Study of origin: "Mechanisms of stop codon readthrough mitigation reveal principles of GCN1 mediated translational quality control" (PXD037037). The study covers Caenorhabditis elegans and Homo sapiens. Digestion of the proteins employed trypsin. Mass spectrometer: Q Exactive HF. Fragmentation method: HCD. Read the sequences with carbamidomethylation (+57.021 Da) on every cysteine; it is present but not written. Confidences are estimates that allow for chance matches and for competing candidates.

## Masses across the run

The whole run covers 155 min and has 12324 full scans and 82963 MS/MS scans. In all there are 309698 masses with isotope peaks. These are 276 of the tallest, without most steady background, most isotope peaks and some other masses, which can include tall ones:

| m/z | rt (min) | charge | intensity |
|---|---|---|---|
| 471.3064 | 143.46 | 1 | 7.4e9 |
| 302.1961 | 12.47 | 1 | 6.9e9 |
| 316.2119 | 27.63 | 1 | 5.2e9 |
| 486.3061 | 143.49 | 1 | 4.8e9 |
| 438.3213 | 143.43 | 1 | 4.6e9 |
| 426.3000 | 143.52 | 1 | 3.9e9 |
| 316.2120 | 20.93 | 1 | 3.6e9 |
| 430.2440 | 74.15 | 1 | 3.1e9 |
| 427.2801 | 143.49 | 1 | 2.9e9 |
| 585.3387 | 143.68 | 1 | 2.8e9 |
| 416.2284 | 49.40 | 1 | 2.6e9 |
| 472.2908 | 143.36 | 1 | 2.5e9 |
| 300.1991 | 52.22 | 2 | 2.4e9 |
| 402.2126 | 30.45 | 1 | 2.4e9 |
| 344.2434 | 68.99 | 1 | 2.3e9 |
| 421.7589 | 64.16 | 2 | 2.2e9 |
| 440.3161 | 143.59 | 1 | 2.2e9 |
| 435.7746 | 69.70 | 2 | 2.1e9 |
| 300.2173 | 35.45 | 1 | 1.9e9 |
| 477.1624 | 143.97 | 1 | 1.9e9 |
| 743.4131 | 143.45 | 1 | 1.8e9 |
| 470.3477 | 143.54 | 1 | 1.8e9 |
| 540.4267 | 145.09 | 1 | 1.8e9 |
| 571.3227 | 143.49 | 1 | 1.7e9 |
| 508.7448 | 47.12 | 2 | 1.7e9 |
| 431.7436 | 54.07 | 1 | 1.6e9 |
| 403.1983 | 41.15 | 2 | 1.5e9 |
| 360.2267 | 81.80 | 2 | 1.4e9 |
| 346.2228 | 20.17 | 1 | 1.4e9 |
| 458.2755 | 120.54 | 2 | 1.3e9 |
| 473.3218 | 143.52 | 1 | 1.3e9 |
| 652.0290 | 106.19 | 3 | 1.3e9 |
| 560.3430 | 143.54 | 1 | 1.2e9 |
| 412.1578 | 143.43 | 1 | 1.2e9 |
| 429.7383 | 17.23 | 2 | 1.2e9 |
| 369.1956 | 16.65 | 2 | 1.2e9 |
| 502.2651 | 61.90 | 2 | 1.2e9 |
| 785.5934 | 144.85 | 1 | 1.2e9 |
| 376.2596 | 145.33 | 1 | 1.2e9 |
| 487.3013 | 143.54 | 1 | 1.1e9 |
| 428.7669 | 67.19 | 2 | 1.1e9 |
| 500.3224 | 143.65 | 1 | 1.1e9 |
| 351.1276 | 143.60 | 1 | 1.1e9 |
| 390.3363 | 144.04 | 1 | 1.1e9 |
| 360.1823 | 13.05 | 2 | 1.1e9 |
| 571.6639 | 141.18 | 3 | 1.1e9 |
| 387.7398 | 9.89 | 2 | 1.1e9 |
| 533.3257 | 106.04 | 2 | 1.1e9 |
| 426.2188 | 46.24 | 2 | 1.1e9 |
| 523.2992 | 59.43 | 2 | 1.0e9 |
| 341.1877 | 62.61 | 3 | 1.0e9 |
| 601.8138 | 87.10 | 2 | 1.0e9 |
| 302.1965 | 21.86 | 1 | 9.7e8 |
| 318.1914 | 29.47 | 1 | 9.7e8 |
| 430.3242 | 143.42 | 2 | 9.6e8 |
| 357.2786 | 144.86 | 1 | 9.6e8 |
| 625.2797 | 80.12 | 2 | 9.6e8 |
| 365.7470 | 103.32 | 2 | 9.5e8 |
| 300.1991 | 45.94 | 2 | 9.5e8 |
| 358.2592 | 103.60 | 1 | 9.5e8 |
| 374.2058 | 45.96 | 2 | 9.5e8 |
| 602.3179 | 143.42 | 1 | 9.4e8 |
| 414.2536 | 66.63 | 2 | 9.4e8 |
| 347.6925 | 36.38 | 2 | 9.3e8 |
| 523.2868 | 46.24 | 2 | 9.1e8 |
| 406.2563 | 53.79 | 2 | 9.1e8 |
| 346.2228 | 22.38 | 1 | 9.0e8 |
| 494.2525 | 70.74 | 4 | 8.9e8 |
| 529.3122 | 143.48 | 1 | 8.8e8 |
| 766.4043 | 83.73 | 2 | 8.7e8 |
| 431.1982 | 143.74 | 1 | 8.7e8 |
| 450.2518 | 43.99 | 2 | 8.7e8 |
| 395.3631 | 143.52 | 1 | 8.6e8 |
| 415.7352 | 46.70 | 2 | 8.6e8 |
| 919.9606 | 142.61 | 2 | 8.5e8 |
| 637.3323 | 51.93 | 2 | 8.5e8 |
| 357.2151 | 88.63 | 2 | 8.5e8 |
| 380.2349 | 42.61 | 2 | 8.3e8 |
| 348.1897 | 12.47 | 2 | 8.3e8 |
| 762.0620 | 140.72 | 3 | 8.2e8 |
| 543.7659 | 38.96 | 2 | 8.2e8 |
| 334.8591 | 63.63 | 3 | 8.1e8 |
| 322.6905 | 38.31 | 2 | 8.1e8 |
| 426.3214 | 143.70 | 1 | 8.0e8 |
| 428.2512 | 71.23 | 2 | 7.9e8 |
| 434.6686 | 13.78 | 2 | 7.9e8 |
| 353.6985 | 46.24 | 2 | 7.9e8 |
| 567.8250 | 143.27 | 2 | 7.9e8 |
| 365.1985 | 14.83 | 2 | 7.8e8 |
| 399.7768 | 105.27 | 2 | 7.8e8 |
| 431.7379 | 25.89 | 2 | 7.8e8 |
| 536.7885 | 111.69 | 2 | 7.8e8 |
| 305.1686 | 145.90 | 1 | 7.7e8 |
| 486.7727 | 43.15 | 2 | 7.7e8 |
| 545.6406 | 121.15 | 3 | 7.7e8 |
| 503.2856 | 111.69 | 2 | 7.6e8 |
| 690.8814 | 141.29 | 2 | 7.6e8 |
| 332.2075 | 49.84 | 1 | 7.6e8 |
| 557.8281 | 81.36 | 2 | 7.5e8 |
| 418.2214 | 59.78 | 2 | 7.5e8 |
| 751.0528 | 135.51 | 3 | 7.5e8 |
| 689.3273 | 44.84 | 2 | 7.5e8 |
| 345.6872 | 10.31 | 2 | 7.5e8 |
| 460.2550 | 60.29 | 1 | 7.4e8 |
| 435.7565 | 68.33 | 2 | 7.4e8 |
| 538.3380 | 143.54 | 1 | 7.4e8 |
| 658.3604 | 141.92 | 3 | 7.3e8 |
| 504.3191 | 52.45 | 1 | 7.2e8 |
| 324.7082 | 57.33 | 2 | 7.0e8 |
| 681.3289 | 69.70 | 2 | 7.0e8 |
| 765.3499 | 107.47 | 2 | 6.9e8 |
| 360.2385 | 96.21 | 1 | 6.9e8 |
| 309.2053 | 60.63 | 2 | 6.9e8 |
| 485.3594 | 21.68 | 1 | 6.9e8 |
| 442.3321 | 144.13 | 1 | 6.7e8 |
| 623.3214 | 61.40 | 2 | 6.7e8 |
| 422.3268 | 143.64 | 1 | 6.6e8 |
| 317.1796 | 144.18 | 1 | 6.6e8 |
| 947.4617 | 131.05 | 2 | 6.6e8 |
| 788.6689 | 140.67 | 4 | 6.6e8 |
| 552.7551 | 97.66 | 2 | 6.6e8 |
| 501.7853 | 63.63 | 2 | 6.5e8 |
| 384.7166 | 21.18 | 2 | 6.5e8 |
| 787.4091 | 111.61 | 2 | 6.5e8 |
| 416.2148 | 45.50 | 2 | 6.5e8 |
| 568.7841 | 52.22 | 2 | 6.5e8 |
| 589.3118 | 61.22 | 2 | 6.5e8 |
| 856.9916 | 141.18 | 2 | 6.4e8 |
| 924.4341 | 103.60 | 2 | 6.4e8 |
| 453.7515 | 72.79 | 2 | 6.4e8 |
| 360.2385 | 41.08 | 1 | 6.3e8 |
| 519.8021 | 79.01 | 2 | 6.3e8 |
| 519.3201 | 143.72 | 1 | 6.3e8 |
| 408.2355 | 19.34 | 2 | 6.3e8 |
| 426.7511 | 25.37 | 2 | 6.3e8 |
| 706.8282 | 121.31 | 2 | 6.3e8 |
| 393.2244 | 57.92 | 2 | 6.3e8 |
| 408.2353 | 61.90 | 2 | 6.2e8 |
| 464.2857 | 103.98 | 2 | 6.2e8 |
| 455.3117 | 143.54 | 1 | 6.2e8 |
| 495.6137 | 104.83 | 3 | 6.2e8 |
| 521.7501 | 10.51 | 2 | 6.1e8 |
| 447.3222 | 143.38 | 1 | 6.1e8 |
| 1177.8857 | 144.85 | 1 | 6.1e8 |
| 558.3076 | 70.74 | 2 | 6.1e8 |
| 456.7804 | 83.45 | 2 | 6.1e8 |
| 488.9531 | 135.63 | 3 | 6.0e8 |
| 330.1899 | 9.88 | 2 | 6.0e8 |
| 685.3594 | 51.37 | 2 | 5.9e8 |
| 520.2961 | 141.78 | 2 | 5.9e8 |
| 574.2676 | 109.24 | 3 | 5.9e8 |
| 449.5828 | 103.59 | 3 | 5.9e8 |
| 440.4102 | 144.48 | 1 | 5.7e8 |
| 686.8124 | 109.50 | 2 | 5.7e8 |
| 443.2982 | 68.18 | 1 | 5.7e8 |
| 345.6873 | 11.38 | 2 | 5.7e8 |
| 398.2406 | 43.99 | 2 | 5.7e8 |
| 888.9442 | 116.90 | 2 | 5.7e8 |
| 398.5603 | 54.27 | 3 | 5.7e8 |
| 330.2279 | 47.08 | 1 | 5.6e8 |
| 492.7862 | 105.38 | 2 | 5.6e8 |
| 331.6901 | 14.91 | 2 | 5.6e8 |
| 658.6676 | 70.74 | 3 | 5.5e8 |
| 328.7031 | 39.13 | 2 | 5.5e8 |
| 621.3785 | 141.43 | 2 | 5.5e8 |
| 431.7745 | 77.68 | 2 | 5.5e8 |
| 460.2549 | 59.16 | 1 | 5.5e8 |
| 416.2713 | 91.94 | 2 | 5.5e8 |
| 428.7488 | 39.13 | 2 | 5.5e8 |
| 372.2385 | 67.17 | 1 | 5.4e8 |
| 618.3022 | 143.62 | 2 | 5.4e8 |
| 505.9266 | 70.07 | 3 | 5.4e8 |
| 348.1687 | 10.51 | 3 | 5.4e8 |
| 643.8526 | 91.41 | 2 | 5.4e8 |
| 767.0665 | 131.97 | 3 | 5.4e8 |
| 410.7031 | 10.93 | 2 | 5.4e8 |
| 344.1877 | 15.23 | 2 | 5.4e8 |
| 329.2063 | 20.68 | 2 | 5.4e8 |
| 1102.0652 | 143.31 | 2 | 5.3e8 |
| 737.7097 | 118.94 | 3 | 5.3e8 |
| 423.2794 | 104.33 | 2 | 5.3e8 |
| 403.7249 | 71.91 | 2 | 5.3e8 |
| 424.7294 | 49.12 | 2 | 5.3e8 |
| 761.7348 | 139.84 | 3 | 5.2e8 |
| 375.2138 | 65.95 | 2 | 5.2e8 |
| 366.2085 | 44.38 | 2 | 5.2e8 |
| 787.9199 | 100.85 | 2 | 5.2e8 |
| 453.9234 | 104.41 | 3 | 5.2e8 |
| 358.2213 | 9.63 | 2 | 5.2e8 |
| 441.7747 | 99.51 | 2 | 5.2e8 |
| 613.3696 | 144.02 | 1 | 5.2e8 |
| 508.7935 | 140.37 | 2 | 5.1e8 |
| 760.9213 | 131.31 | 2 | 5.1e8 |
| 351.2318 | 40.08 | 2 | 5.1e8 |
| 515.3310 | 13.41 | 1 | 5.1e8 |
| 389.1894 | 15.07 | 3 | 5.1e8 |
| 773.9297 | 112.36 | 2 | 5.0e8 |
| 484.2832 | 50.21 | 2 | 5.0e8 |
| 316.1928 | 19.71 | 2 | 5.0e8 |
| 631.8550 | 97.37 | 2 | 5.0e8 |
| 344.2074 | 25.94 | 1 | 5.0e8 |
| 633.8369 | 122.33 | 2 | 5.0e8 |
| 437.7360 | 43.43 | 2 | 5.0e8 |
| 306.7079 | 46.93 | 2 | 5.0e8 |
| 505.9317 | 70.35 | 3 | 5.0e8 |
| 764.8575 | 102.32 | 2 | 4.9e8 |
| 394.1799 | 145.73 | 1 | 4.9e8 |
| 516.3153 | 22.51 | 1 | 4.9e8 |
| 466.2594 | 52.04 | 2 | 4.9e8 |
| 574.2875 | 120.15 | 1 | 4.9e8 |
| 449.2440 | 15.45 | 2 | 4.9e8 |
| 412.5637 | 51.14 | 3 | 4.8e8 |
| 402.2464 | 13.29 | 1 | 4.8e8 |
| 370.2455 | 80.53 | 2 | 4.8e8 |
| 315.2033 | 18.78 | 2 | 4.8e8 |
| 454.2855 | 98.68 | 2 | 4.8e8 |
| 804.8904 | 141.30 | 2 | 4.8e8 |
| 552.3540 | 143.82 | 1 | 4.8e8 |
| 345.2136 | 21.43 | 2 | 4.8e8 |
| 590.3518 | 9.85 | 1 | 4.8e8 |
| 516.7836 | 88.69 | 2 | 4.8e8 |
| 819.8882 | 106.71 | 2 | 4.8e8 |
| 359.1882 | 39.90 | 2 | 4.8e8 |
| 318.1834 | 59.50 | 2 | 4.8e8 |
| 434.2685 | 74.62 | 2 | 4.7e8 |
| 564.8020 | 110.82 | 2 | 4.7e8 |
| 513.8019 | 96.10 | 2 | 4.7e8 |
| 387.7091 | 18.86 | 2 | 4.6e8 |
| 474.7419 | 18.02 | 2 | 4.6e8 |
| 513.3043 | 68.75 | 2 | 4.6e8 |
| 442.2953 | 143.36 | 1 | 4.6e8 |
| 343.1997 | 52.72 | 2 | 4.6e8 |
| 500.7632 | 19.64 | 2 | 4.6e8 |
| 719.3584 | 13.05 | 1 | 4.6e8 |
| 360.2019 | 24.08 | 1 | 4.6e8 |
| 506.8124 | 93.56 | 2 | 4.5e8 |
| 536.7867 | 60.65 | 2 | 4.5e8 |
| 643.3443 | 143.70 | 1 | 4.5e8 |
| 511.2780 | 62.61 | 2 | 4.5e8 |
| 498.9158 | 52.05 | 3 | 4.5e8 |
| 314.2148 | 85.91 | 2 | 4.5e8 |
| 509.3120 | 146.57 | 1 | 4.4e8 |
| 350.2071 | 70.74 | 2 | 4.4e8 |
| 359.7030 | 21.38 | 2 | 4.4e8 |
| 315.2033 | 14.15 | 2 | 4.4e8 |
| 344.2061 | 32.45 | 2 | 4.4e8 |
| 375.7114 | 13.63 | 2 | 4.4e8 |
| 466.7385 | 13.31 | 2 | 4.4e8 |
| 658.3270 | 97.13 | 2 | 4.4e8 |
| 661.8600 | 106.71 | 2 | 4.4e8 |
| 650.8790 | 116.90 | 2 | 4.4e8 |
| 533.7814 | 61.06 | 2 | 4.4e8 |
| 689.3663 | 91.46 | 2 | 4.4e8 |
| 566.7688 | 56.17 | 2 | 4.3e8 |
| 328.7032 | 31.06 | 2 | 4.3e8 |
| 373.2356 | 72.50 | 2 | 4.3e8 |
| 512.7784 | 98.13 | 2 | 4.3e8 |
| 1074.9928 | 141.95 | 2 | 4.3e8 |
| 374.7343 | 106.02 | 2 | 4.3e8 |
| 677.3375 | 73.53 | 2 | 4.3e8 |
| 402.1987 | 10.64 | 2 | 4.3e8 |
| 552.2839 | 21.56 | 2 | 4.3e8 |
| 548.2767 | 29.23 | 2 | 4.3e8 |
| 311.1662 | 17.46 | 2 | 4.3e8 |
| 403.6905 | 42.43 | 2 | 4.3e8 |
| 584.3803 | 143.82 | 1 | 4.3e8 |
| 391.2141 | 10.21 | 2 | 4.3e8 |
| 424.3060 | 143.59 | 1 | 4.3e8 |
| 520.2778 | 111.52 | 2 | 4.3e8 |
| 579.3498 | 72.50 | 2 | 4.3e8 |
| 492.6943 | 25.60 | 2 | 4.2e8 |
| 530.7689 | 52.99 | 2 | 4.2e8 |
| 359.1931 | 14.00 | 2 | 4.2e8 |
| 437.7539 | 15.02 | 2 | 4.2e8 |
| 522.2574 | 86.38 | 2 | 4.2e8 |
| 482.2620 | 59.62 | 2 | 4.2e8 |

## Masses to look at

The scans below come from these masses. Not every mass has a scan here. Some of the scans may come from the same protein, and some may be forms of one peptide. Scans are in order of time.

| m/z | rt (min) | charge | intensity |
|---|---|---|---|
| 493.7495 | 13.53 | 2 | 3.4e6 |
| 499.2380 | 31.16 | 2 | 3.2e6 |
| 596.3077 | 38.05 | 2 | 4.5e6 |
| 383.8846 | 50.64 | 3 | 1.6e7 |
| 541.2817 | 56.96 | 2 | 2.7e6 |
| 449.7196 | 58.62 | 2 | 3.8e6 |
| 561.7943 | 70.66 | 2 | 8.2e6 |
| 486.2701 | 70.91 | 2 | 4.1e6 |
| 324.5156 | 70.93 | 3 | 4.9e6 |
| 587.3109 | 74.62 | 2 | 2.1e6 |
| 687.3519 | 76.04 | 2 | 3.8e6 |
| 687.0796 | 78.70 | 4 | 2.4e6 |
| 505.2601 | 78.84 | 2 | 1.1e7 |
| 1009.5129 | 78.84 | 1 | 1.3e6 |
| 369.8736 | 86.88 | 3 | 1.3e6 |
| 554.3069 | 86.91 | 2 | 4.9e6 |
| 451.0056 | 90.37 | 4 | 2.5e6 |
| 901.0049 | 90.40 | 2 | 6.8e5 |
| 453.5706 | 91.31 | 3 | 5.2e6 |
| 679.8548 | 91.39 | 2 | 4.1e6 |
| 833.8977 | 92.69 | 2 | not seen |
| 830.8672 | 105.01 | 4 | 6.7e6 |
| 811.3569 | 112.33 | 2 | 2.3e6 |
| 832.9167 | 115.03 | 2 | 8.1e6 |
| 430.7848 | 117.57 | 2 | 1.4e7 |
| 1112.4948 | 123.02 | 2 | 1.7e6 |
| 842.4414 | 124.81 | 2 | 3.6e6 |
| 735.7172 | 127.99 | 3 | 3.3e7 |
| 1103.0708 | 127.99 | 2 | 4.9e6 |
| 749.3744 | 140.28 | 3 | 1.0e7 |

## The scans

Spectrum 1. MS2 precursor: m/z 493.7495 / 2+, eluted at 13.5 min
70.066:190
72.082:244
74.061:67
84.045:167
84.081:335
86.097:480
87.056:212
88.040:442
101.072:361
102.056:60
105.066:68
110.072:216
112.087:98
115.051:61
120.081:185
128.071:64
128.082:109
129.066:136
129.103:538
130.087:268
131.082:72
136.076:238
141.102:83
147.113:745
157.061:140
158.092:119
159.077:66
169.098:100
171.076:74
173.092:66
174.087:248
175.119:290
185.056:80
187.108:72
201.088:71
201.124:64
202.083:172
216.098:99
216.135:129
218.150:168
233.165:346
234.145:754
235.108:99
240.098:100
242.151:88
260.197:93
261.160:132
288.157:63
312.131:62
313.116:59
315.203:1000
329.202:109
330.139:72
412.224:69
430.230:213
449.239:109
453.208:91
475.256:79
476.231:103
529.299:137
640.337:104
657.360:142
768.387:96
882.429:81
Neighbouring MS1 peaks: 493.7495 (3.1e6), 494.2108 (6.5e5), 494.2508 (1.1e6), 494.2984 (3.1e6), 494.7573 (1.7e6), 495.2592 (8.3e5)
Annotated peaks:
mz,ion
147.113,y1 +K
218.150,y2 +A
315.203,y3 +P
430.230,y4 +D
529.299,y5 +V
657.360,y6 +Q
202.083,b2 +NS
330.139,b3 +Q
129.103,y1-H2O
130.087,y1-NH3
201.124,y2-NH3
412.224,y4-H2O
640.337,y6-NH3
768.387,y7-NH3
185.056,b2-NH3
312.131,b3-H2O
313.116,b3-NH3
87.056,a1
174.087,a2
70.066,imm(P)
72.082,imm(V)
84.045,imm(Q-NH3)
84.081,imm(K-NH3)
88.040,imm(D)
101.072,imm(Q)
Leading candidate: NSQQVDPAK - 0.99
From: Altered inheritance of mitochondria protein 36, mitochondrial (C30H6.9, Q9XVR5)

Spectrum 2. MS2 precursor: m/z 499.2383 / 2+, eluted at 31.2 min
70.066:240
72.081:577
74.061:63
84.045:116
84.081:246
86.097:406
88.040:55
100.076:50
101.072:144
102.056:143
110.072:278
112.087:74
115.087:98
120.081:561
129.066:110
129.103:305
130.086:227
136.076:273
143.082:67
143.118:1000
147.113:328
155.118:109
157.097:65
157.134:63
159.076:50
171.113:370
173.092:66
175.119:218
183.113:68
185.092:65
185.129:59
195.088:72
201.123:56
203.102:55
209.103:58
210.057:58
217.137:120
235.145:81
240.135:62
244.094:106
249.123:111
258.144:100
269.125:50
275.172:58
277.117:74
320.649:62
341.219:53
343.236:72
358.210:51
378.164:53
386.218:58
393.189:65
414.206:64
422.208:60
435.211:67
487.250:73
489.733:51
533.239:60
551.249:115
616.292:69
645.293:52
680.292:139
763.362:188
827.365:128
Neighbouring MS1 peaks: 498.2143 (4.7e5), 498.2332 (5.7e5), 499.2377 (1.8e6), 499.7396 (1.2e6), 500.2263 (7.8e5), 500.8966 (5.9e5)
Annotated peaks:
mz,ion
147.113,y1 +K
275.172,y2 +Q
422.208,y3 +M(ox)
551.249,y4 +E
680.292,y5 +E
827.365,y6 +F
171.113,b2 +AV
129.103,y1-H2O
130.086,y1-NH3
258.144,y2-NH3
358.210,y3-CH4SO
487.250,y4-CH4SO
533.239,y4-H2O
616.292,y5-CH4SO
763.362,y6-CH4SO
143.118,a2
249.123,FE-CO internal
277.117,FE internal
72.081,imm(V)
84.045,imm(E-H2O)
84.081,imm(K-NH3)
101.072,imm(Q)
102.056,imm(E)
120.081,imm(F)
Leading candidate: AVFEEM(ox)QK - 0.99
From: C-CAP/cofactor C-like domain-containing protein (cas-1, Q95YA9)

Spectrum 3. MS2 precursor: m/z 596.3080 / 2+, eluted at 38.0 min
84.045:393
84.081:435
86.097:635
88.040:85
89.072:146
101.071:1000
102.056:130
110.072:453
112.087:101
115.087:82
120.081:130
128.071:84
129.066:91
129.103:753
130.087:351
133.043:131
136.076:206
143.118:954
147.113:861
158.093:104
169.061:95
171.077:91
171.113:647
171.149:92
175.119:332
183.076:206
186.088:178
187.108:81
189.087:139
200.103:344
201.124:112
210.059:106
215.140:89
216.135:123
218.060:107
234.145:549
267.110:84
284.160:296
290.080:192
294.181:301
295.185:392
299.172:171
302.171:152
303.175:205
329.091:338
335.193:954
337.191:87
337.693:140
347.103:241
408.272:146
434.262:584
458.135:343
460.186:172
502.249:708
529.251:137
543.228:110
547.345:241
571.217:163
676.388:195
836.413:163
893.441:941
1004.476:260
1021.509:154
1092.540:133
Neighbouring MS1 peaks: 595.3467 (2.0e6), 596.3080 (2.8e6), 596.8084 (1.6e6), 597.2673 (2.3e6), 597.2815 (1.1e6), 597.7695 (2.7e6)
Annotated peaks:
mz,ion
147.113,y1 +K
234.145,y2 +S
335.193,y3 +T
434.262,y4 +V
547.345,y5 +I
676.388,y6 +E
836.413,y7 +C
893.441,y8 +G
1021.509,y9 +Q
1092.540,y10 +A
171.113,b2 +VA
299.172,b3 +Q
129.103,y1-H2O
130.087,y1-NH3
216.135,y2-H2O
1004.476,y9-NH3
502.249,y9-H2O^2
143.118,a2
158.093,QG-CO internal
171.077,TS-H2O internal
186.088,QG internal
189.087,TS internal
200.103,AQ internal
201.124,VT internal
218.060,GC internal
290.080,CE internal
329.091,GCE-H2O internal
347.103,GCE internal
460.186,GCEI internal
84.045,imm(E-H2O)
84.081,imm(K-NH3)
86.097,imm(L/I)
101.071,imm(Q)
102.056,imm(E)
133.043,imm(C(cam))
Leading candidate: VAQGCEIVTSK - 0.99
From: C-CAP/cofactor C-like domain-containing protein (cas-1, Q95YA9)

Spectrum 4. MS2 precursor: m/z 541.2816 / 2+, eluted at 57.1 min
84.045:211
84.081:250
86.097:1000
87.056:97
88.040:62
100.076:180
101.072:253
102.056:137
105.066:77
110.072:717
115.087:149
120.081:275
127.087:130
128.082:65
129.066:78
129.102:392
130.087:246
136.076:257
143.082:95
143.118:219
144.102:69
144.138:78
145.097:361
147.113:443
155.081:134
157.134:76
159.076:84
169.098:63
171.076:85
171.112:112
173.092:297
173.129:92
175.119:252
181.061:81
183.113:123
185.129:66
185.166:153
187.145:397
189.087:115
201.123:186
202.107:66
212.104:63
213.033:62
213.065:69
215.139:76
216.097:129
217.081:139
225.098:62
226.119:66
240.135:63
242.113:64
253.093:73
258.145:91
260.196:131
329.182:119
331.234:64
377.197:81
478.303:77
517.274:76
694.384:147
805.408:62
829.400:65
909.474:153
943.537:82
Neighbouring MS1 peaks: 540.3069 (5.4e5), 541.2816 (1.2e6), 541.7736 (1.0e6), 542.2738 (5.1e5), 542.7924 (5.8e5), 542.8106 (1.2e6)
Annotated peaks:
mz,ion
147.113,y1 +K
260.196,y2 +L
331.234,y3 +A
478.303,y4 +F
694.384,y6 +TD
909.474,y8 +SQ
173.092,b2 +AT
129.102,y1-H2O
130.087,y1-NH3
805.408,y7-NH3
155.081,b2-H2O
242.113,b3-H2O
145.097,a2
84.045,imm(Q-NH3)
84.081,imm(K-NH3)
86.097,imm(L/I)
88.040,imm(D)
101.072,imm(Q)
120.081,imm(F)
Leading candidate: ATSQTDFALK - 0.99
From: Serpin domain-containing protein (srp-2, O17365)

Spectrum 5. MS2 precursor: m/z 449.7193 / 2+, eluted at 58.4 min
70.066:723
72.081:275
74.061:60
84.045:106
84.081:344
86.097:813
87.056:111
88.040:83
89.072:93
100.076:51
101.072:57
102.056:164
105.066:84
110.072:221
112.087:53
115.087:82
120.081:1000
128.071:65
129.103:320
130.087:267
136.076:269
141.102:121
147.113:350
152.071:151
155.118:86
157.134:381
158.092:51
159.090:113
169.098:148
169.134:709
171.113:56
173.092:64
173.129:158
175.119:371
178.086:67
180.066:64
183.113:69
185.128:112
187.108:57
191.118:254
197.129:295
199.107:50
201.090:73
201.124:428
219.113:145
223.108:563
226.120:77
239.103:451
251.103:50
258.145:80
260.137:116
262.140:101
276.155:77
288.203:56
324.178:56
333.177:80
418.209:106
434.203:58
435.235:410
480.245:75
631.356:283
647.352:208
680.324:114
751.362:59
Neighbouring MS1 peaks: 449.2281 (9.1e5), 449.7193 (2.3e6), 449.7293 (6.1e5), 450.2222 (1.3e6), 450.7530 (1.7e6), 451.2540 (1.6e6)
Annotated peaks:
mz,ion
147.113,y1 +K
262.140,y2 +D
333.177,y3 +A
480.245,y4 +F
680.324,y6 +AE
751.362,y7 +A
219.113,b2 +FA
129.103,y1-H2O
130.087,y1-NH3
191.118,a2
84.045,imm(E-H2O)
84.081,imm(K-NH3)
88.040,imm(D)
102.056,imm(E)
120.081,imm(F)
Leading candidate: FAAEFADK - 0.99
From: Multifunctional protein pyr-1 (pyr-1, Q18990)

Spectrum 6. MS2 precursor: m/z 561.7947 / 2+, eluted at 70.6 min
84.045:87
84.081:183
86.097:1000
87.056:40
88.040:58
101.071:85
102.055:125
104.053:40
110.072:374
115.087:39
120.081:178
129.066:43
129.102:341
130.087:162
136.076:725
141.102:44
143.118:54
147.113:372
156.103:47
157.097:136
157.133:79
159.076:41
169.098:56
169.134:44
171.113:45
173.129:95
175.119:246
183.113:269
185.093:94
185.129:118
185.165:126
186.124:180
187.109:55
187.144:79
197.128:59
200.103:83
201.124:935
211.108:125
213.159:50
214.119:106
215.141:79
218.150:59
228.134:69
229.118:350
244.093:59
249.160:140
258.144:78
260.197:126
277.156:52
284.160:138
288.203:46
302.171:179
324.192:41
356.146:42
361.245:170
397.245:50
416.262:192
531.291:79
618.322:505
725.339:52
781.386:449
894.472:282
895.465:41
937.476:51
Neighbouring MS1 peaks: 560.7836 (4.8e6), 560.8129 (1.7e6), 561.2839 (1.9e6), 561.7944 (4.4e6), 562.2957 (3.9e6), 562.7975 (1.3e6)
Annotated peaks:
mz,ion
175.119,y1 +R
288.203,y2 +L
416.262,y3 +Q
531.291,y4 +D
618.322,y5 +S
781.386,y6 +Y
894.472,y7 +L
229.118,b2 +EV
211.108,b2-H2O
324.192,b3-H2O
102.055,a1
201.124,a2
185.165,VL-CO internal
213.159,VL internal
244.093,DQ internal
249.160,LY-CO internal
277.156,LY internal
84.045,imm(E-H2O)
86.097,imm(L/I)
88.040,imm(D)
101.071,imm(Q)
136.076,imm(Y)
Leading candidate: EVLYSDQLR - 0.99
From: Insulin-degrading enzyme (CELE_F44E7.4, O16249)

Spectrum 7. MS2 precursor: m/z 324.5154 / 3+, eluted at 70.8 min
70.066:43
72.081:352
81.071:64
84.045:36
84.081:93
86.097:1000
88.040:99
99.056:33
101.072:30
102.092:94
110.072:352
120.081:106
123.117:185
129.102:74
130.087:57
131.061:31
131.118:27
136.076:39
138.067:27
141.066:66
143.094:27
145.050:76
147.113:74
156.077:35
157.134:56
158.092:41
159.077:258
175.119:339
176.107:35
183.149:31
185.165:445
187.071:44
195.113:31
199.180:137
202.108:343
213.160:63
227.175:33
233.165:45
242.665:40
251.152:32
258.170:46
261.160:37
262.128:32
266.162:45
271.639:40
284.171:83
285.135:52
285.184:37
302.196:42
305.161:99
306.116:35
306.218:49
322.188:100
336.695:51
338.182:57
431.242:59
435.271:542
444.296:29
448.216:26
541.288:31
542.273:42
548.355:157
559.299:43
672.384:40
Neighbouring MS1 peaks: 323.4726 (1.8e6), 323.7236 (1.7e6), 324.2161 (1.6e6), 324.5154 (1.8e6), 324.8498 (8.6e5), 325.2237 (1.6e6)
Annotated peaks:
mz,ion
147.113,y1 +K
284.171,y2 +H
431.242,y3 +F
559.299,y4 +Q
672.384,y5 +L
336.695,y5^2
187.071,b2 +DA
129.102,y1-H2O
130.087,y1-NH3
266.162,y2-H2O
541.288,y4-H2O
542.273,y4-NH3
271.639,y4-NH3^2
88.040,a1
159.077,a2
84.045,imm(Q-NH3)
84.081,imm(K-NH3)
86.097,imm(L/I)
101.072,imm(Q)
110.072,imm(H)
120.081,imm(F)
Leading candidate: DALLQFHK - 0.99
From: Insulin-degrading enzyme (CELE_F44E7.4, O16249)

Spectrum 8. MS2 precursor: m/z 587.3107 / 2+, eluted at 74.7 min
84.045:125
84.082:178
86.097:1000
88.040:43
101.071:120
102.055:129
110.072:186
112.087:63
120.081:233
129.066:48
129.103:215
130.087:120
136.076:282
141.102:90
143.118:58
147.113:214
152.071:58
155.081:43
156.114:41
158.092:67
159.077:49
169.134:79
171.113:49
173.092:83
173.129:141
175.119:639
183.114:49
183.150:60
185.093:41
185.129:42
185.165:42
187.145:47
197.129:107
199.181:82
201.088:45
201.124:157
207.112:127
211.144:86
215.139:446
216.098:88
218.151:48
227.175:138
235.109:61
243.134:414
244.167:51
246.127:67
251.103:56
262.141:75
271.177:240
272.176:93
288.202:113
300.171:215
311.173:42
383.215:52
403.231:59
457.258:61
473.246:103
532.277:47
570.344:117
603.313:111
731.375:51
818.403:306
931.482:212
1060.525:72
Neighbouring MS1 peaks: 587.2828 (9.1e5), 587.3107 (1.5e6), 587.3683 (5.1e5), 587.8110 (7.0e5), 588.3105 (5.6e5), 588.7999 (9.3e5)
Annotated peaks:
mz,ion
175.119,y1 +R
403.231,y3 +ID
532.277,y4 +E
603.313,y5 +A
731.375,y6 +Q
818.403,y7 +S
931.482,y8 +I
1060.525,y9 +E
243.134,b2 +IE
158.092,y1-NH3
215.139,a2
84.045,imm(E-H2O)
86.097,imm(L/I)
88.040,imm(D)
101.071,imm(Q)
102.055,imm(E)
112.087,imm(R-NH3)
Leading candidate: IEISQAEIDR - 0.99
From: Uncharacterized protein B0403.3 (B0403.3, Q11077)

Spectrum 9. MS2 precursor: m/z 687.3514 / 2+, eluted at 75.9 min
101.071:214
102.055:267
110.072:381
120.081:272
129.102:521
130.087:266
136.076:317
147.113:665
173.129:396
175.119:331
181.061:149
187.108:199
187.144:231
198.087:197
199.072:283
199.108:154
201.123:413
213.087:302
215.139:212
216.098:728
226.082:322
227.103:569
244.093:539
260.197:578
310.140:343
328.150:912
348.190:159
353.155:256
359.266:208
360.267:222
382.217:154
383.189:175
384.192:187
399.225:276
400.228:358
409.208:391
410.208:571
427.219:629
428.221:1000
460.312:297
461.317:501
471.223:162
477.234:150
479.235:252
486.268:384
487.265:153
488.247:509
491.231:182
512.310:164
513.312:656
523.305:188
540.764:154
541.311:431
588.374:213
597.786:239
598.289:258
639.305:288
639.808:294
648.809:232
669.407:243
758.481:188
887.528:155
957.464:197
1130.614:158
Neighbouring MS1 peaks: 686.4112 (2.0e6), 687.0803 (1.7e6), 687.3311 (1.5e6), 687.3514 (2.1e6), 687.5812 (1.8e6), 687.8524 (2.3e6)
Annotated peaks:
mz,ion
147.113,y1 +K
260.197,y2 +I
588.374,y5 +NTI
758.481,y7 +AV
887.528,y8 +E
1130.614,y10 +DQ
244.093,b2 +NE
129.102,y1-H2O
130.087,y1-NH3
226.082,b2-H2O
216.098,a2
101.071,imm(Q)
102.055,imm(E)
Leading candidate: NEDQEAVNTIIK - 0.99
From: Insulin-degrading enzyme (CELE_F44E7.4, O16249)

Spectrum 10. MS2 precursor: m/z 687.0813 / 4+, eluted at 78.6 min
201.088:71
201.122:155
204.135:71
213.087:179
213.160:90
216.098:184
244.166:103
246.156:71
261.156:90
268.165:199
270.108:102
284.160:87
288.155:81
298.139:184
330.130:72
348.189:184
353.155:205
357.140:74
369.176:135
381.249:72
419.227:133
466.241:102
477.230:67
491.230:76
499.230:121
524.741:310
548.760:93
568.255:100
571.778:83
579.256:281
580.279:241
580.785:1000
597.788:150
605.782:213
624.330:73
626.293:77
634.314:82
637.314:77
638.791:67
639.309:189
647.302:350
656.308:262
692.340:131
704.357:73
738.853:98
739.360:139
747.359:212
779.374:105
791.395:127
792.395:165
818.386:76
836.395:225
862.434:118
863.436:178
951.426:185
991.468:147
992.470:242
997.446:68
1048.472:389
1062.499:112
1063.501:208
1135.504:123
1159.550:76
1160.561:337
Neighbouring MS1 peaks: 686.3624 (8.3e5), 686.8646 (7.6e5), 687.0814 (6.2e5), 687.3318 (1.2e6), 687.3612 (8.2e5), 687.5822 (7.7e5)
Annotated peaks:
mz,ion
204.135,y2 +GK
261.156,y3 +G
348.189,y4 +S
419.227,y5 +A
579.256,y6 +C
692.340,y7 +L
779.374,y8 +S
836.395,y9 +G
951.426,y10 +D
1048.472,y11 +P
524.741,y11^2
1135.504,y12 +S
568.255,y12^2
216.098,b2 +TN
353.155,b3 +H
466.241,b4 +I
997.446,b9
499.230,b9^2
548.760,b10^2 +V
605.782,b11^2 +N
656.308,b12^2 +T
637.314,b18^3
818.386,y9-H2O
647.302,b12-H2O^2
747.359,b14-H2O^2
201.122,TV internal
213.087,PD internal
270.108,PDG internal
284.160,VSP internal
288.155,TVS internal
357.140,SPDG internal
Leading candidate: TNHIGH(ox)TGYVNTVTVSPDGSLCASGGK - 0.70
From: Small ribosomal subunit protein RACK1 (rack-1, Q21215), if the peptide is right

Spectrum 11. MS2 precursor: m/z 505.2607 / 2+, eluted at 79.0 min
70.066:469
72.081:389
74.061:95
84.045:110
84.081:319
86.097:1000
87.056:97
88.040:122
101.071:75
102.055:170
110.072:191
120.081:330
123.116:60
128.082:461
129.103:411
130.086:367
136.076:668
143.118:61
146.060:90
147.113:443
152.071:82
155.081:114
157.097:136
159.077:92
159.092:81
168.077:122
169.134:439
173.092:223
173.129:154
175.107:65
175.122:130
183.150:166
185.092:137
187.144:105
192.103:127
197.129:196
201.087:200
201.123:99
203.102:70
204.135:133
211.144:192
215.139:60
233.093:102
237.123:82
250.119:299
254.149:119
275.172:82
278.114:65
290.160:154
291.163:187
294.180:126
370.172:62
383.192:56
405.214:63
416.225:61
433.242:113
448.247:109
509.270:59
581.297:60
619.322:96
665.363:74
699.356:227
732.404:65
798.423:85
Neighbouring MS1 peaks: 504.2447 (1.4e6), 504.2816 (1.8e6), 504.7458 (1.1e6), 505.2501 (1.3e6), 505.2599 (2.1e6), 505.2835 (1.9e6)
Annotated peaks:
mz,ion
147.113,y1 +K
204.135,y2 +G
275.172,y3 +A
433.242,y5 +SA
619.322,y6 +W
732.404,y7 +L
278.114,b2 +NY
129.103,y1-H2O
130.086,y1-NH3
87.056,a1
250.119,a2
84.081,imm(K-NH3)
86.097,imm(L/I)
136.076,imm(Y)
159.092,imm(W)
Leading candidate: NYLWSAAGK - 0.99
From: C-CAP/cofactor C-like domain-containing protein (cas-1, Q95YA9)

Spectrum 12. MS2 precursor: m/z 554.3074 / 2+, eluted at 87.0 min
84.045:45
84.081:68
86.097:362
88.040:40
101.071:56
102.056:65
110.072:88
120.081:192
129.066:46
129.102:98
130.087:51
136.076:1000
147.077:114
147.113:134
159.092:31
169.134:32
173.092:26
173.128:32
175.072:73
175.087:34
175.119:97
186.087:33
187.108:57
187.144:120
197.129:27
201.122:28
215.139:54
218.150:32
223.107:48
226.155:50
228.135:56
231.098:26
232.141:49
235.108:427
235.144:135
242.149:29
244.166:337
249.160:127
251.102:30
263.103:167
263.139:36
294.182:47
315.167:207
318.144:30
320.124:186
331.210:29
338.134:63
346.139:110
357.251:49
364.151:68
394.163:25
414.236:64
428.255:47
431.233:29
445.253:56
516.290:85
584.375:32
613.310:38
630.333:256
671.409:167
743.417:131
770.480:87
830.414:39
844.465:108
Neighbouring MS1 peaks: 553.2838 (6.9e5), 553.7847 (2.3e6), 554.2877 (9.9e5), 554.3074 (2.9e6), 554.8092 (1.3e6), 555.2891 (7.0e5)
Annotated peaks:
mz,ion
147.113,y1 +K
244.166,y2 +P
357.251,y3 +I
584.375,y5 +VQ
671.409,y6 +S
770.480,y7 +V
175.072,b2 +SS
338.134,b3 +Y
129.102,y1-H2O
130.087,y1-NH3
226.155,y2-H2O
320.124,b3-H2O
147.077,a2
187.108,VS internal
223.107,SY-CO internal
228.135,VQ internal
235.144,YV-CO internal
242.149,QI internal
251.102,SY internal
263.139,YV internal
315.167,SVQ internal
414.236,VSVQ internal
84.045,imm(Q-NH3)
84.081,imm(K-NH3)
86.097,imm(L/I)
101.071,imm(Q)
136.076,imm(Y)
Leading candidate: SSYVSVQIPK - 0.99
From: Serpin domain-containing protein (srp-2, O17365)

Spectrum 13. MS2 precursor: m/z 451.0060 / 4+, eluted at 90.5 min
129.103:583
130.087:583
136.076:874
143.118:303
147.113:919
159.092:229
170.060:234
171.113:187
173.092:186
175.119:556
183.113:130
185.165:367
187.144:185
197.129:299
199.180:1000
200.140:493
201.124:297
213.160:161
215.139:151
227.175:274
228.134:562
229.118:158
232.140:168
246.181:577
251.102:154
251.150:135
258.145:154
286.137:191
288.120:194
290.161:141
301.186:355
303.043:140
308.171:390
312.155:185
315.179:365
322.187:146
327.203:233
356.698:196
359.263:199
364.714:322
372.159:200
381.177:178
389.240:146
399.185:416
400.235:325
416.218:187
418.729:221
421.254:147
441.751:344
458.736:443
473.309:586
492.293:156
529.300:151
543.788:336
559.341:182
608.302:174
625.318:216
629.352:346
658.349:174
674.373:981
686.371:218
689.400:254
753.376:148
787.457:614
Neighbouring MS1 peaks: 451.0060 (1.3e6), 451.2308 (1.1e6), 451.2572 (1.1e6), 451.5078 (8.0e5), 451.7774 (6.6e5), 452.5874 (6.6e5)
Annotated peaks:
mz,ion
147.113,y1 +K
246.181,y2 +V
359.263,y3 +L
473.309,y4 +N
171.113,b2 +AV
308.171,b3 +H
421.254,b4 +I
492.293,b5 +A
629.352,b6 +H
315.179,b6^2
364.714,b7^2 +V
400.235,b8^2 +A
543.788,b11^2 +TAD
129.103,y1-H2O
130.087,y1-NH3
290.161,b3-H2O
441.751,b9-H2O^2
143.118,a2
288.120,TAD internal
322.187,HIA internal
327.203,NLV internal
Leading candidate: AVHIAHVATADEINLVK - 0.99
From: Multifunctional protein pyr-1 (pyr-1, Q18990)

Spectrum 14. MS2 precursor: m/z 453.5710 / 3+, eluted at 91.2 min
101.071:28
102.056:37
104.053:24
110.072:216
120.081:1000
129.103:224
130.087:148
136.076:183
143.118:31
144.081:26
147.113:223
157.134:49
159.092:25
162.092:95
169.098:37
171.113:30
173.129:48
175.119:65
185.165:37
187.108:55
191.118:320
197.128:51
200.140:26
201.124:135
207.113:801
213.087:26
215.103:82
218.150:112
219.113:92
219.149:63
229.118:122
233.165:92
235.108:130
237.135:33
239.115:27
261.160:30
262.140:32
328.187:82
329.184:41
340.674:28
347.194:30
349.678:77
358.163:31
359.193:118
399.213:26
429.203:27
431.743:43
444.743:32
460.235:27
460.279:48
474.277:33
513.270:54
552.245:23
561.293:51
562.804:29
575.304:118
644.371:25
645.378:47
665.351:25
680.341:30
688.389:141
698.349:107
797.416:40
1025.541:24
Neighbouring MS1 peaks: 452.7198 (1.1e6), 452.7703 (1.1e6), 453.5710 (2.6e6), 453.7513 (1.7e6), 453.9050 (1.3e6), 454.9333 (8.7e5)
Annotated peaks:
mz,ion
147.113,y1 +K
262.140,y2 +D
359.193,y3 +P
460.235,y4 +T
561.293,y5 +T
698.349,y6 +H
349.678,y6^2
797.416,y7 +V
399.213,y7^2
1025.541,y9 +DL
513.270,y9^2
562.804,y10^2 +V
235.108,b2 +SF
129.103,y1-H2O
130.087,y1-NH3
680.341,y6-H2O
340.674,y6-H2O^2
207.113,a2
187.108,VD-CO internal
201.124,DL-CO internal
213.087,PD internal
215.103,VD internal
229.118,DL internal
237.135,VH internal
239.115,HT internal
328.187,VDL internal
110.072,imm(H)
120.081,imm(F)
Leading candidate: SFVDLVHTTPDK - 0.99
From: Altered inheritance of mitochondria protein 36, mitochondrial (C30H6.9, Q9XVR5)

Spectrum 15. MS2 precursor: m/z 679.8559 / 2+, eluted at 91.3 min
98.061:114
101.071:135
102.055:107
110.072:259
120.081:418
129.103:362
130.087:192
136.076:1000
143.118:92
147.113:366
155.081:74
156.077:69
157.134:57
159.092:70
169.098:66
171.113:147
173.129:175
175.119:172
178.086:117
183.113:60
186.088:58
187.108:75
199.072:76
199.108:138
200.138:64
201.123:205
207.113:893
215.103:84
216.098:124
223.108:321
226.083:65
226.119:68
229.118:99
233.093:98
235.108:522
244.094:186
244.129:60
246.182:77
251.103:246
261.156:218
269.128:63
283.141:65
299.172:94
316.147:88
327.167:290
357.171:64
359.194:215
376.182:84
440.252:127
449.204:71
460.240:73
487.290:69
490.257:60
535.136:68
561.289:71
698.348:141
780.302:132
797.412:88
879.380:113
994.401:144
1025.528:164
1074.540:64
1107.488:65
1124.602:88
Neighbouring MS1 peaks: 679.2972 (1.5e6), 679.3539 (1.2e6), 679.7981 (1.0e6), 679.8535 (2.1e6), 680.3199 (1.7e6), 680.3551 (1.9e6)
Same neutral mass as scan 14, in a different charge state and at about the same time. Recurring here: scan 14's b2, y1, y3, y4, y5, y6, y7 and y9.
Annotated peaks:
mz,ion
147.113,y1 +K
359.194,y3 +PD
460.240,y4 +T
561.289,y5 +T
698.348,y6 +H
797.412,y7 +V
1025.528,y9 +DL
1124.602,y10 +V
235.108,b2 +SF
449.204,b4 +VD
129.103,y1-H2O
130.087,y1-NH3
244.129,y2-H2O
207.113,a2
110.072,imm(H)
120.081,imm(F)
Leading candidate: SFVDLVHTTPDK - 0.99
From: Altered inheritance of mitochondria protein 36, mitochondrial (C30H6.9, Q9XVR5)

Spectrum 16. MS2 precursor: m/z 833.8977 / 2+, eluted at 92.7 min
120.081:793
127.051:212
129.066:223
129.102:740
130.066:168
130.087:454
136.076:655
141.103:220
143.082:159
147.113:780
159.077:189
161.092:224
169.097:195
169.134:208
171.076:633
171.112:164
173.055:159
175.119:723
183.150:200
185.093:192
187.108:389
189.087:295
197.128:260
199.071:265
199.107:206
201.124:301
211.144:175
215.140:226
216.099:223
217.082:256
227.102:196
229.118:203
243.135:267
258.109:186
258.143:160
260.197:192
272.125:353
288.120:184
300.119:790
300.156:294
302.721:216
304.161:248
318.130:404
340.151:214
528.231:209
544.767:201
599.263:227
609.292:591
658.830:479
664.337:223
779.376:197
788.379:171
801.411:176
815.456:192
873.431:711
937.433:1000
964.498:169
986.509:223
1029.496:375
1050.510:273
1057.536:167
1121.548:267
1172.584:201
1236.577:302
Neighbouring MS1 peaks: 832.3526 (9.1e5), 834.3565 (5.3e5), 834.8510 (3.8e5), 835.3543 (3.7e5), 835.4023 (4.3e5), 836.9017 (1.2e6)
Annotated peaks:
mz,ion
147.113,y1 +K
260.197,y2 +I
664.337,y5 +M(ox)EQ
937.433,y8 +SAD
1050.510,y9 +I
1121.548,y10 +A
1236.577,y11 +D
189.087,b2 +TS
318.130,b3 +E
129.102,y1-H2O
130.087,y1-NH3
873.431,y8-CH4SO
1172.584,y11-CH4SO
171.076,b2-H2O
300.119,b3-H2O
528.231,b5-H2O
599.263,b6-H2O
161.092,a2
300.156,LDA internal
Leading candidate: TSELDAISADM(ox)EQIK - 0.99
From: Probable prefoldin subunit 4 (pfd-4, Q17435)

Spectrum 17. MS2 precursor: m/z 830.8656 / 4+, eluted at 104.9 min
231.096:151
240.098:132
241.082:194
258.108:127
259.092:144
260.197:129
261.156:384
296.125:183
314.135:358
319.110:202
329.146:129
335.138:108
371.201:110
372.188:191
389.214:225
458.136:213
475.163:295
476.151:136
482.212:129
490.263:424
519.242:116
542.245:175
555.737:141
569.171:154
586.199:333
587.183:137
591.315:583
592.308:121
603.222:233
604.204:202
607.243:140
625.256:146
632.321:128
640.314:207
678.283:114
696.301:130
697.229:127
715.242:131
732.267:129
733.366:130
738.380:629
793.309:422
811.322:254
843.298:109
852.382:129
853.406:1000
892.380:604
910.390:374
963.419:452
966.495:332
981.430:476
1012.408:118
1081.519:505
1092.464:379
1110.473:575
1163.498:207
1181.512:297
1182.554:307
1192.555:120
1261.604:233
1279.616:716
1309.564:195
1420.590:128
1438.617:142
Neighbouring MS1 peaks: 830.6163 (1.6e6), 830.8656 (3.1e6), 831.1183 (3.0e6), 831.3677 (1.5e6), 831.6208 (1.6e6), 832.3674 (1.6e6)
Annotated peaks: none made
Leading candidate: none found

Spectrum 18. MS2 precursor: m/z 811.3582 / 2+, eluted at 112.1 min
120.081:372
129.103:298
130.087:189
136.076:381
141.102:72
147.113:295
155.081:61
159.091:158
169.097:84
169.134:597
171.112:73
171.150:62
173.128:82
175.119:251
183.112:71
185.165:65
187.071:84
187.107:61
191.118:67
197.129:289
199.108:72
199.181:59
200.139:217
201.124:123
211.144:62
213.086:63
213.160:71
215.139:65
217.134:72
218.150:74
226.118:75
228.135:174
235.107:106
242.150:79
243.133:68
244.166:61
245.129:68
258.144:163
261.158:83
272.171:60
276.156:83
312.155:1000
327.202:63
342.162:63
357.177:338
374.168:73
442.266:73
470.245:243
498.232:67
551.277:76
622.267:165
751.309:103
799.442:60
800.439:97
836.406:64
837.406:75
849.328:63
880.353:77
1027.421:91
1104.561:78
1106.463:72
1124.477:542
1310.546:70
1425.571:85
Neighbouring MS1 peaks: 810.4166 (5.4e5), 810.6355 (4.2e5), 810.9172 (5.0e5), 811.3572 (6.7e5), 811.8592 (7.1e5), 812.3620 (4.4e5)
Annotated peaks:
mz,ion
147.113,y1 +K
276.156,y2 +E
622.267,y6
751.309,y7 +E
880.353,y8 +E
1027.421,y9 +F
1124.477,y10 +P
1310.546,y11 +W
1425.571,y12 +D
197.129,b2 +PV
312.155,b3 +D
498.232,b4 +W
129.103,y1-H2O
130.087,y1-NH3
258.144,y2-H2O
1106.463,y10-H2O
169.134,a2
187.071,EG internal
217.134,PF-CO internal
245.129,PF internal
374.168,PFE internal
120.081,imm(F)
159.091,imm(W)
Leading candidate: PVDWPFEEGSSDEK - 0.99
From: Multifunctional protein pyr-1 (pyr-1, Q18990)

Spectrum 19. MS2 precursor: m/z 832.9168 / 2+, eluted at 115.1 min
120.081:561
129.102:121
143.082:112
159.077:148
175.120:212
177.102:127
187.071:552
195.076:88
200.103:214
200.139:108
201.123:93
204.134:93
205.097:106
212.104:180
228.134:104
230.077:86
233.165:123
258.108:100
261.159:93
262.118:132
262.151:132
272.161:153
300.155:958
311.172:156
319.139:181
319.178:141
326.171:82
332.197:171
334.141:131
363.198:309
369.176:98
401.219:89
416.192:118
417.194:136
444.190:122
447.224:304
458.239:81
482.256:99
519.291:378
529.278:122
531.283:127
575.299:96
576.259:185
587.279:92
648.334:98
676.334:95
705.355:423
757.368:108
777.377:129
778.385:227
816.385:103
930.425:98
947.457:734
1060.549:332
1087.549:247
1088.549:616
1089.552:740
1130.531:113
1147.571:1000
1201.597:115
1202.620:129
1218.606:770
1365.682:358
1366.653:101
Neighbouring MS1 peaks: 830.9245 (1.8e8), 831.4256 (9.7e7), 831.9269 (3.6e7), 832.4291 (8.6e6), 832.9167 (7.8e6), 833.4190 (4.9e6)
Annotated peaks:
mz,ion
175.120,y1 +R
262.151,y2 +S
363.198,y3 +T
519.291,y5 +GV
648.334,y6 +E
705.355,y7 +G
947.457,y9 +NQ
1060.549,y10 +L
1147.571,y11 +S
1218.606,y12 +A
1365.682,y13 +F
187.071,b2 +DA
300.155,b3 +L
447.224,b4 +F
816.385,y8-NH3
930.425,y9-NH3
1130.531,y11-NH3
1201.597,y12-NH3
587.279,b6-H2O
159.077,a2
272.161,a3
200.139,LN-CO internal
201.123,SL internal
228.134,LN internal
233.165,LF-CO internal
261.159,LF internal
332.197,ALF internal
120.081,imm(F)
Leading candidate: DALFASLNQGEGVTSR - 0.99
From: C-CAP/cofactor C-like domain-containing protein (cas-1, Q95YA9)

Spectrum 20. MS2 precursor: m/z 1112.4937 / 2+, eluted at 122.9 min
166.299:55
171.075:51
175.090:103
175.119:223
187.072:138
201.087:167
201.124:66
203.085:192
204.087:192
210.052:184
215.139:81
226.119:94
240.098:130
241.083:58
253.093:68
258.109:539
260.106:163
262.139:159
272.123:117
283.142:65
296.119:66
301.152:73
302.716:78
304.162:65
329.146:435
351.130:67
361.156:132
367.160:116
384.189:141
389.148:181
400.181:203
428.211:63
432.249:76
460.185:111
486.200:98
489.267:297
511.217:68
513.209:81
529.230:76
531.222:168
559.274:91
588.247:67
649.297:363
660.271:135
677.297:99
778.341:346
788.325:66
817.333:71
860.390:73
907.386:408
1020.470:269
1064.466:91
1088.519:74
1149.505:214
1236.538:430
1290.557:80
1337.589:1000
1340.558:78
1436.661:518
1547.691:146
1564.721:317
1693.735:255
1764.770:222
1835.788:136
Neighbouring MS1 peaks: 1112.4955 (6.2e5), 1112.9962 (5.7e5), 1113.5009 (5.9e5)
Annotated peaks:
mz,ion
262.139,y2 +DK
432.249,y4 +GL
489.267,y5 +G
649.297,y6 +C
778.341,y7 +E
907.386,y8 +E
1020.470,y9 +I
1149.505,y10 +E
1236.538,y11 +S
1337.589,y12 +T
1436.661,y13 +V
1564.721,y14 +Q
1693.735,y15 +E
1764.770,y16 +A
203.085,b2 +MA
260.106,b3 +G
389.148,b4 +E
460.185,b5 +A
531.222,b6 +A
660.271,b7 +E
788.325,b8 +Q
1547.691,y14-NH3
513.209,b6-H2O
175.090,a2
361.156,a4
187.072,GE internal
201.087,EA internal
201.124,VT internal
240.098,EQ-H2O internal
258.109,EQ internal
272.123,EAA internal
329.146,AEQ internal
400.181,AAEQ internal
428.211,AEQV internal
Leading candidate: MAGEAAEQVTSEIEECGGLDK - 0.99
From: Importin subunit alpha-3 (ima-3, Q19969)

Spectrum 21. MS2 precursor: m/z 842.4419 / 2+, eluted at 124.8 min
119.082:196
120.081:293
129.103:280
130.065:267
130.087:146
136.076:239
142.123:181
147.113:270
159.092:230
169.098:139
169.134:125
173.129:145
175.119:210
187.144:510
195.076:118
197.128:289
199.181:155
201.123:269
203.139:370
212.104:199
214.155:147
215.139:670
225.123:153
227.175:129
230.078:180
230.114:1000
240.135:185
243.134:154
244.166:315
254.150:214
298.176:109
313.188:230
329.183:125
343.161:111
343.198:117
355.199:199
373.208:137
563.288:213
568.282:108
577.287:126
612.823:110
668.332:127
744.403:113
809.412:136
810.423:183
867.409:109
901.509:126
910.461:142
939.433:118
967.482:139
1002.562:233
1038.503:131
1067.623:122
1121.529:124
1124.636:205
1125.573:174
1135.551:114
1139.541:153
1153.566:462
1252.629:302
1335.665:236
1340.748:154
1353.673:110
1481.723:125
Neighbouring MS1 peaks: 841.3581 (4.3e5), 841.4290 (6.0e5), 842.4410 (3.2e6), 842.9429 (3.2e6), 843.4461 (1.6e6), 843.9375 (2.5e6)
Annotated peaks:
mz,ion
203.139,y2 +IA
215.139,b2 +LT
373.208,b4 +GT
809.412,b8
910.461,b9 +T
967.482,b10 +G
1153.566,b11 +W
577.287,b11^2
1252.629,b12 +V
1353.673,b13 +T
1481.723,b14 +Q
313.188,y3-H2O
197.128,b2-H2O
254.150,b3-H2O
355.199,b4-H2O
1135.551,b11-H2O
568.282,b11-H2O^2
1335.665,b13-H2O
668.332,b13-H2O^2
187.144,a2
244.166,a3
1125.573,a11
329.183,VTQ internal
343.198,TQI internal
159.092,imm(W)
Leading candidate: LTGTLEGHTGWVTQIA - 0.99
From: Small ribosomal subunit protein RACK1 (rack-1, Q21215)

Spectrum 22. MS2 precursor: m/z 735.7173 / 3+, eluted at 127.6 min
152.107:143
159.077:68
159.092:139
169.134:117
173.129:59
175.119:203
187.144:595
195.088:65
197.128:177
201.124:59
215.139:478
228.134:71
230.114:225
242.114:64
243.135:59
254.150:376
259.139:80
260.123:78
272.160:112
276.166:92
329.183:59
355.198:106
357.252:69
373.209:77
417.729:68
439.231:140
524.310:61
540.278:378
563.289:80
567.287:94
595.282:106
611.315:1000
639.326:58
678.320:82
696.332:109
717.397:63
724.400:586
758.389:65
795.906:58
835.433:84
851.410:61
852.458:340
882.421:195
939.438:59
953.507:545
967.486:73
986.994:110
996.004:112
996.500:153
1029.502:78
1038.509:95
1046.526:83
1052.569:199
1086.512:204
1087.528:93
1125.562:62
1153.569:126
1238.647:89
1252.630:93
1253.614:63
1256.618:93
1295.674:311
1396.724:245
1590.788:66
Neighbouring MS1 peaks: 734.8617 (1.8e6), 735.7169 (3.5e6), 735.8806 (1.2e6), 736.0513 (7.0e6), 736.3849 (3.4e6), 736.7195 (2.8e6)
Compared with scan 21, this peptide measures about 521.26 Da heavier. The peaks in common include that scan's b2, b4, b10, b11 and b12. Shifted by that mass: scan 21's y2 to 724.400 (y6 here).
Annotated peaks:
mz,ion
175.119,y1 +R
276.166,y2 +T
439.231,y3 +Y
540.278,y4 +T
611.315,y5 +A
724.400,y6 +I
852.458,y7 +Q
953.507,y8 +T
1052.569,y9 +V
1238.647,y10 +W
1295.674,y11 +G
1396.724,y12 +T
795.906,y14^2 +GH
996.004,y18^2
1046.526,y19^2 +T
215.139,b2 +LT
272.160,b3 +G
373.209,b4 +T
967.486,b10
1153.569,b11 +W
1252.630,b12 +V
259.139,y2-NH3
835.433,y7-NH3
417.729,y7-H2O^2
758.389,y13-H2O^2
986.994,y18-H2O^2
197.128,b2-H2O
254.150,b3-H2O
355.198,b4-H2O
187.144,a2
159.077,TG internal
173.129,VT-CO internal
195.088,GH internal
201.124,VT internal
230.114,TQ internal
242.114,TGT-H2O internal
243.135,LE internal
260.123,TGT internal
329.183,VTQ internal
159.092,imm(W)
996.500,y18^2 13C
Leading candidate: LTGTLEGHTGWVTQIATYTR - 0.99
From: Small ribosomal subunit protein RACK1 (rack-1, Q21215)

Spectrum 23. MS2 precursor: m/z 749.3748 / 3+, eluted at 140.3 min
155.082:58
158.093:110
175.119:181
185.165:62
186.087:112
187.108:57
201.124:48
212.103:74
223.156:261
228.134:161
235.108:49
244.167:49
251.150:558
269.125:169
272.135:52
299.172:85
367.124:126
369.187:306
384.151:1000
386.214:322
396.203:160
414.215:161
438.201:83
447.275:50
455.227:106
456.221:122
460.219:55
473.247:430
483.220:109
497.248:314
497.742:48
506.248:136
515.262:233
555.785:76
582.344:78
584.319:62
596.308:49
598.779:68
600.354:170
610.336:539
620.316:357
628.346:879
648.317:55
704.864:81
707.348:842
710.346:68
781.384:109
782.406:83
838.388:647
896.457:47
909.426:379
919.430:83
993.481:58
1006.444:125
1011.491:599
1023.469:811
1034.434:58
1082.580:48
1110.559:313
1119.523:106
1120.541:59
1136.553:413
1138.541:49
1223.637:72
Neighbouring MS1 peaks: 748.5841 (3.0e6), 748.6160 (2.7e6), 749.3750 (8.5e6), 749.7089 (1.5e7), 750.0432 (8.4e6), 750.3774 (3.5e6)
Annotated peaks:
mz,ion
175.119,y1 +R
386.214,y3 +PN
473.247,y4 +S
620.316,y5 +F
707.348,y6 +S
838.388,y7 +M
909.426,y8 +A
1023.469,y9 +N
1136.553,y10 +I
251.150,b2 +HL
414.215,b3 +Y
515.262,b4 +T
628.346,b5 +L
896.457,b8 +PGN
1011.491,b9 +D
506.248,b9^2
1110.559,b10 +V
555.785,b10^2
1223.637,b11 +I
704.864,b13^2 +NA
158.093,y1-NH3
272.135,y2-NH3
369.187,y3-NH3
456.221,y4-NH3
1006.444,y9-NH3
1119.523,y10-NH3
396.203,b3-H2O
497.248,b4-H2O
610.336,b5-H2O
993.481,b9-H2O
223.156,a2
600.354,a5
155.082,PG internal
186.087,NA internal
212.103,PN internal
228.134,IN internal
235.108,SF internal
269.125,PGN internal
299.172,INA internal
384.151,PGND internal
483.220,PGNDV internal
596.308,PGNDVI internal
Leading candidate: HLYTLPGNDVINAMSFSPNR - 0.99
From: Small ribosomal subunit protein RACK1 (rack-1, Q21215)

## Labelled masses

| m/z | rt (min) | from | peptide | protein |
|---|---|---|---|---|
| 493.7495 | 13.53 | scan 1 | NSQQVDPAK | C30H6.9 |
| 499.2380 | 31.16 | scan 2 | AVFEEM(ox)QK | cas-1 |
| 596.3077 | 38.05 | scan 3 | VAQGCEIVTSK | cas-1 |
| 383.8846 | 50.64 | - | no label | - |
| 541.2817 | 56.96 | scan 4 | ATSQTDFALK | srp-2 |
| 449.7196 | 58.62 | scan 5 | FAAEFADK | pyr-1 |
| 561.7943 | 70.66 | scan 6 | EVLYSDQLR | Insulin-degrading enzyme (O16249) |
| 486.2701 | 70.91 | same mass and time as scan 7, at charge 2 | DALLQFHK | Insulin-degrading enzyme (O16249) |
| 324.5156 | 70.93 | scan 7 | DALLQFHK | Insulin-degrading enzyme (O16249) |
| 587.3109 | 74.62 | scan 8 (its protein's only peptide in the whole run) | IEISQAEIDR | B0403.3 (rests on one peptide) |
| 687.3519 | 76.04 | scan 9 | NEDQEAVNTIIK | Insulin-degrading enzyme (O16249) |
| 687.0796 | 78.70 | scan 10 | TNHIGH(ox)TGYVNTVTVSPDGSLCASGGK (uncertain) | rack-1, if the peptide is right |
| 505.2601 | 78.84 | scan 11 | NYLWSAAGK | cas-1 |
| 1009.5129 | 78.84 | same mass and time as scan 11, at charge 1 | NYLWSAAGK | cas-1 |
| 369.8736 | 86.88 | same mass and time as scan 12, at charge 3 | SSYVSVQIPK | srp-2 |
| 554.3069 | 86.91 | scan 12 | SSYVSVQIPK | srp-2 |
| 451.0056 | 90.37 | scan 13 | AVHIAHVATADEINLVK | pyr-1 |
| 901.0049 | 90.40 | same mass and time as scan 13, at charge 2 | AVHIAHVATADEINLVK | pyr-1 |
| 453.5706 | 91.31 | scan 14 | SFVDLVHTTPDK | C30H6.9 |
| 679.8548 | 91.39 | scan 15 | SFVDLVHTTPDK | C30H6.9 |
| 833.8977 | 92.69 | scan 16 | TSELDAISADM(ox)EQIK | pfd-4 |
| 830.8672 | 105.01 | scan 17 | no label | - |
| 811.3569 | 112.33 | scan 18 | PVDWPFEEGSSDEK | pyr-1 |
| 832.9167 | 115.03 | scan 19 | DALFASLNQGEGVTSR | cas-1 |
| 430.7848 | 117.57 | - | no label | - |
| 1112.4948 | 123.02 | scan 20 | MAGEAAEQVTSEIEECGGLDK | ima-3 |
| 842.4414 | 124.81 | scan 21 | LTGTLEGHTGWVTQIA | rack-1 |
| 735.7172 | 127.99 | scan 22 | LTGTLEGHTGWVTQIATYTR | rack-1 |
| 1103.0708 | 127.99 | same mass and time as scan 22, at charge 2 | LTGTLEGHTGWVTQIATYTR | rack-1 |
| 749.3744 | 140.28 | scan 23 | HLYTLPGNDVINAMSFSPNR | rack-1 |

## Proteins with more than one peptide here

- Scans 1, 14 and 15: 2 peptides of Altered inheritance of mitochondria protein 36, mitochondrial (C30H6.9, Q9XVR5). These scans cover residues 22-30 and 124-135 of its 199 residues.
- Scans 2, 3, 11 and 19: 4 peptides of C-CAP/cofactor C-like domain-containing protein (cas-1, Q95YA9). These scans cover residues 797-805, 900-907, 979-994 and 1143-1153 of its 1195 residues.
- Scans 4 and 12: 2 peptides of Serpin domain-containing protein (srp-2, O17365). These scans cover residues 5-14 and 251-260 of its 359 residues.
- Scans 5, 13 and 18: 3 peptides of Multifunctional protein pyr-1 (pyr-1, Q18990). These scans cover residues 1371-1384, 1556-1563 and 1621-1637 of its 2198 residues.
- Scans 6, 7 and 9: 3 peptides of Insulin-degrading enzyme (CELE_F44E7.4, O16249). These scans cover residues 260-267, 1004-1015 and 1026-1034 of its 1067 residues.
- Scans 21, 22 and 23: 3 peptides of Small ribosomal subunit protein RACK1 (rack-1, Q21215). These scans cover residues 8-27 and 232-251 of its 325 residues. Scan 10 may belong here too.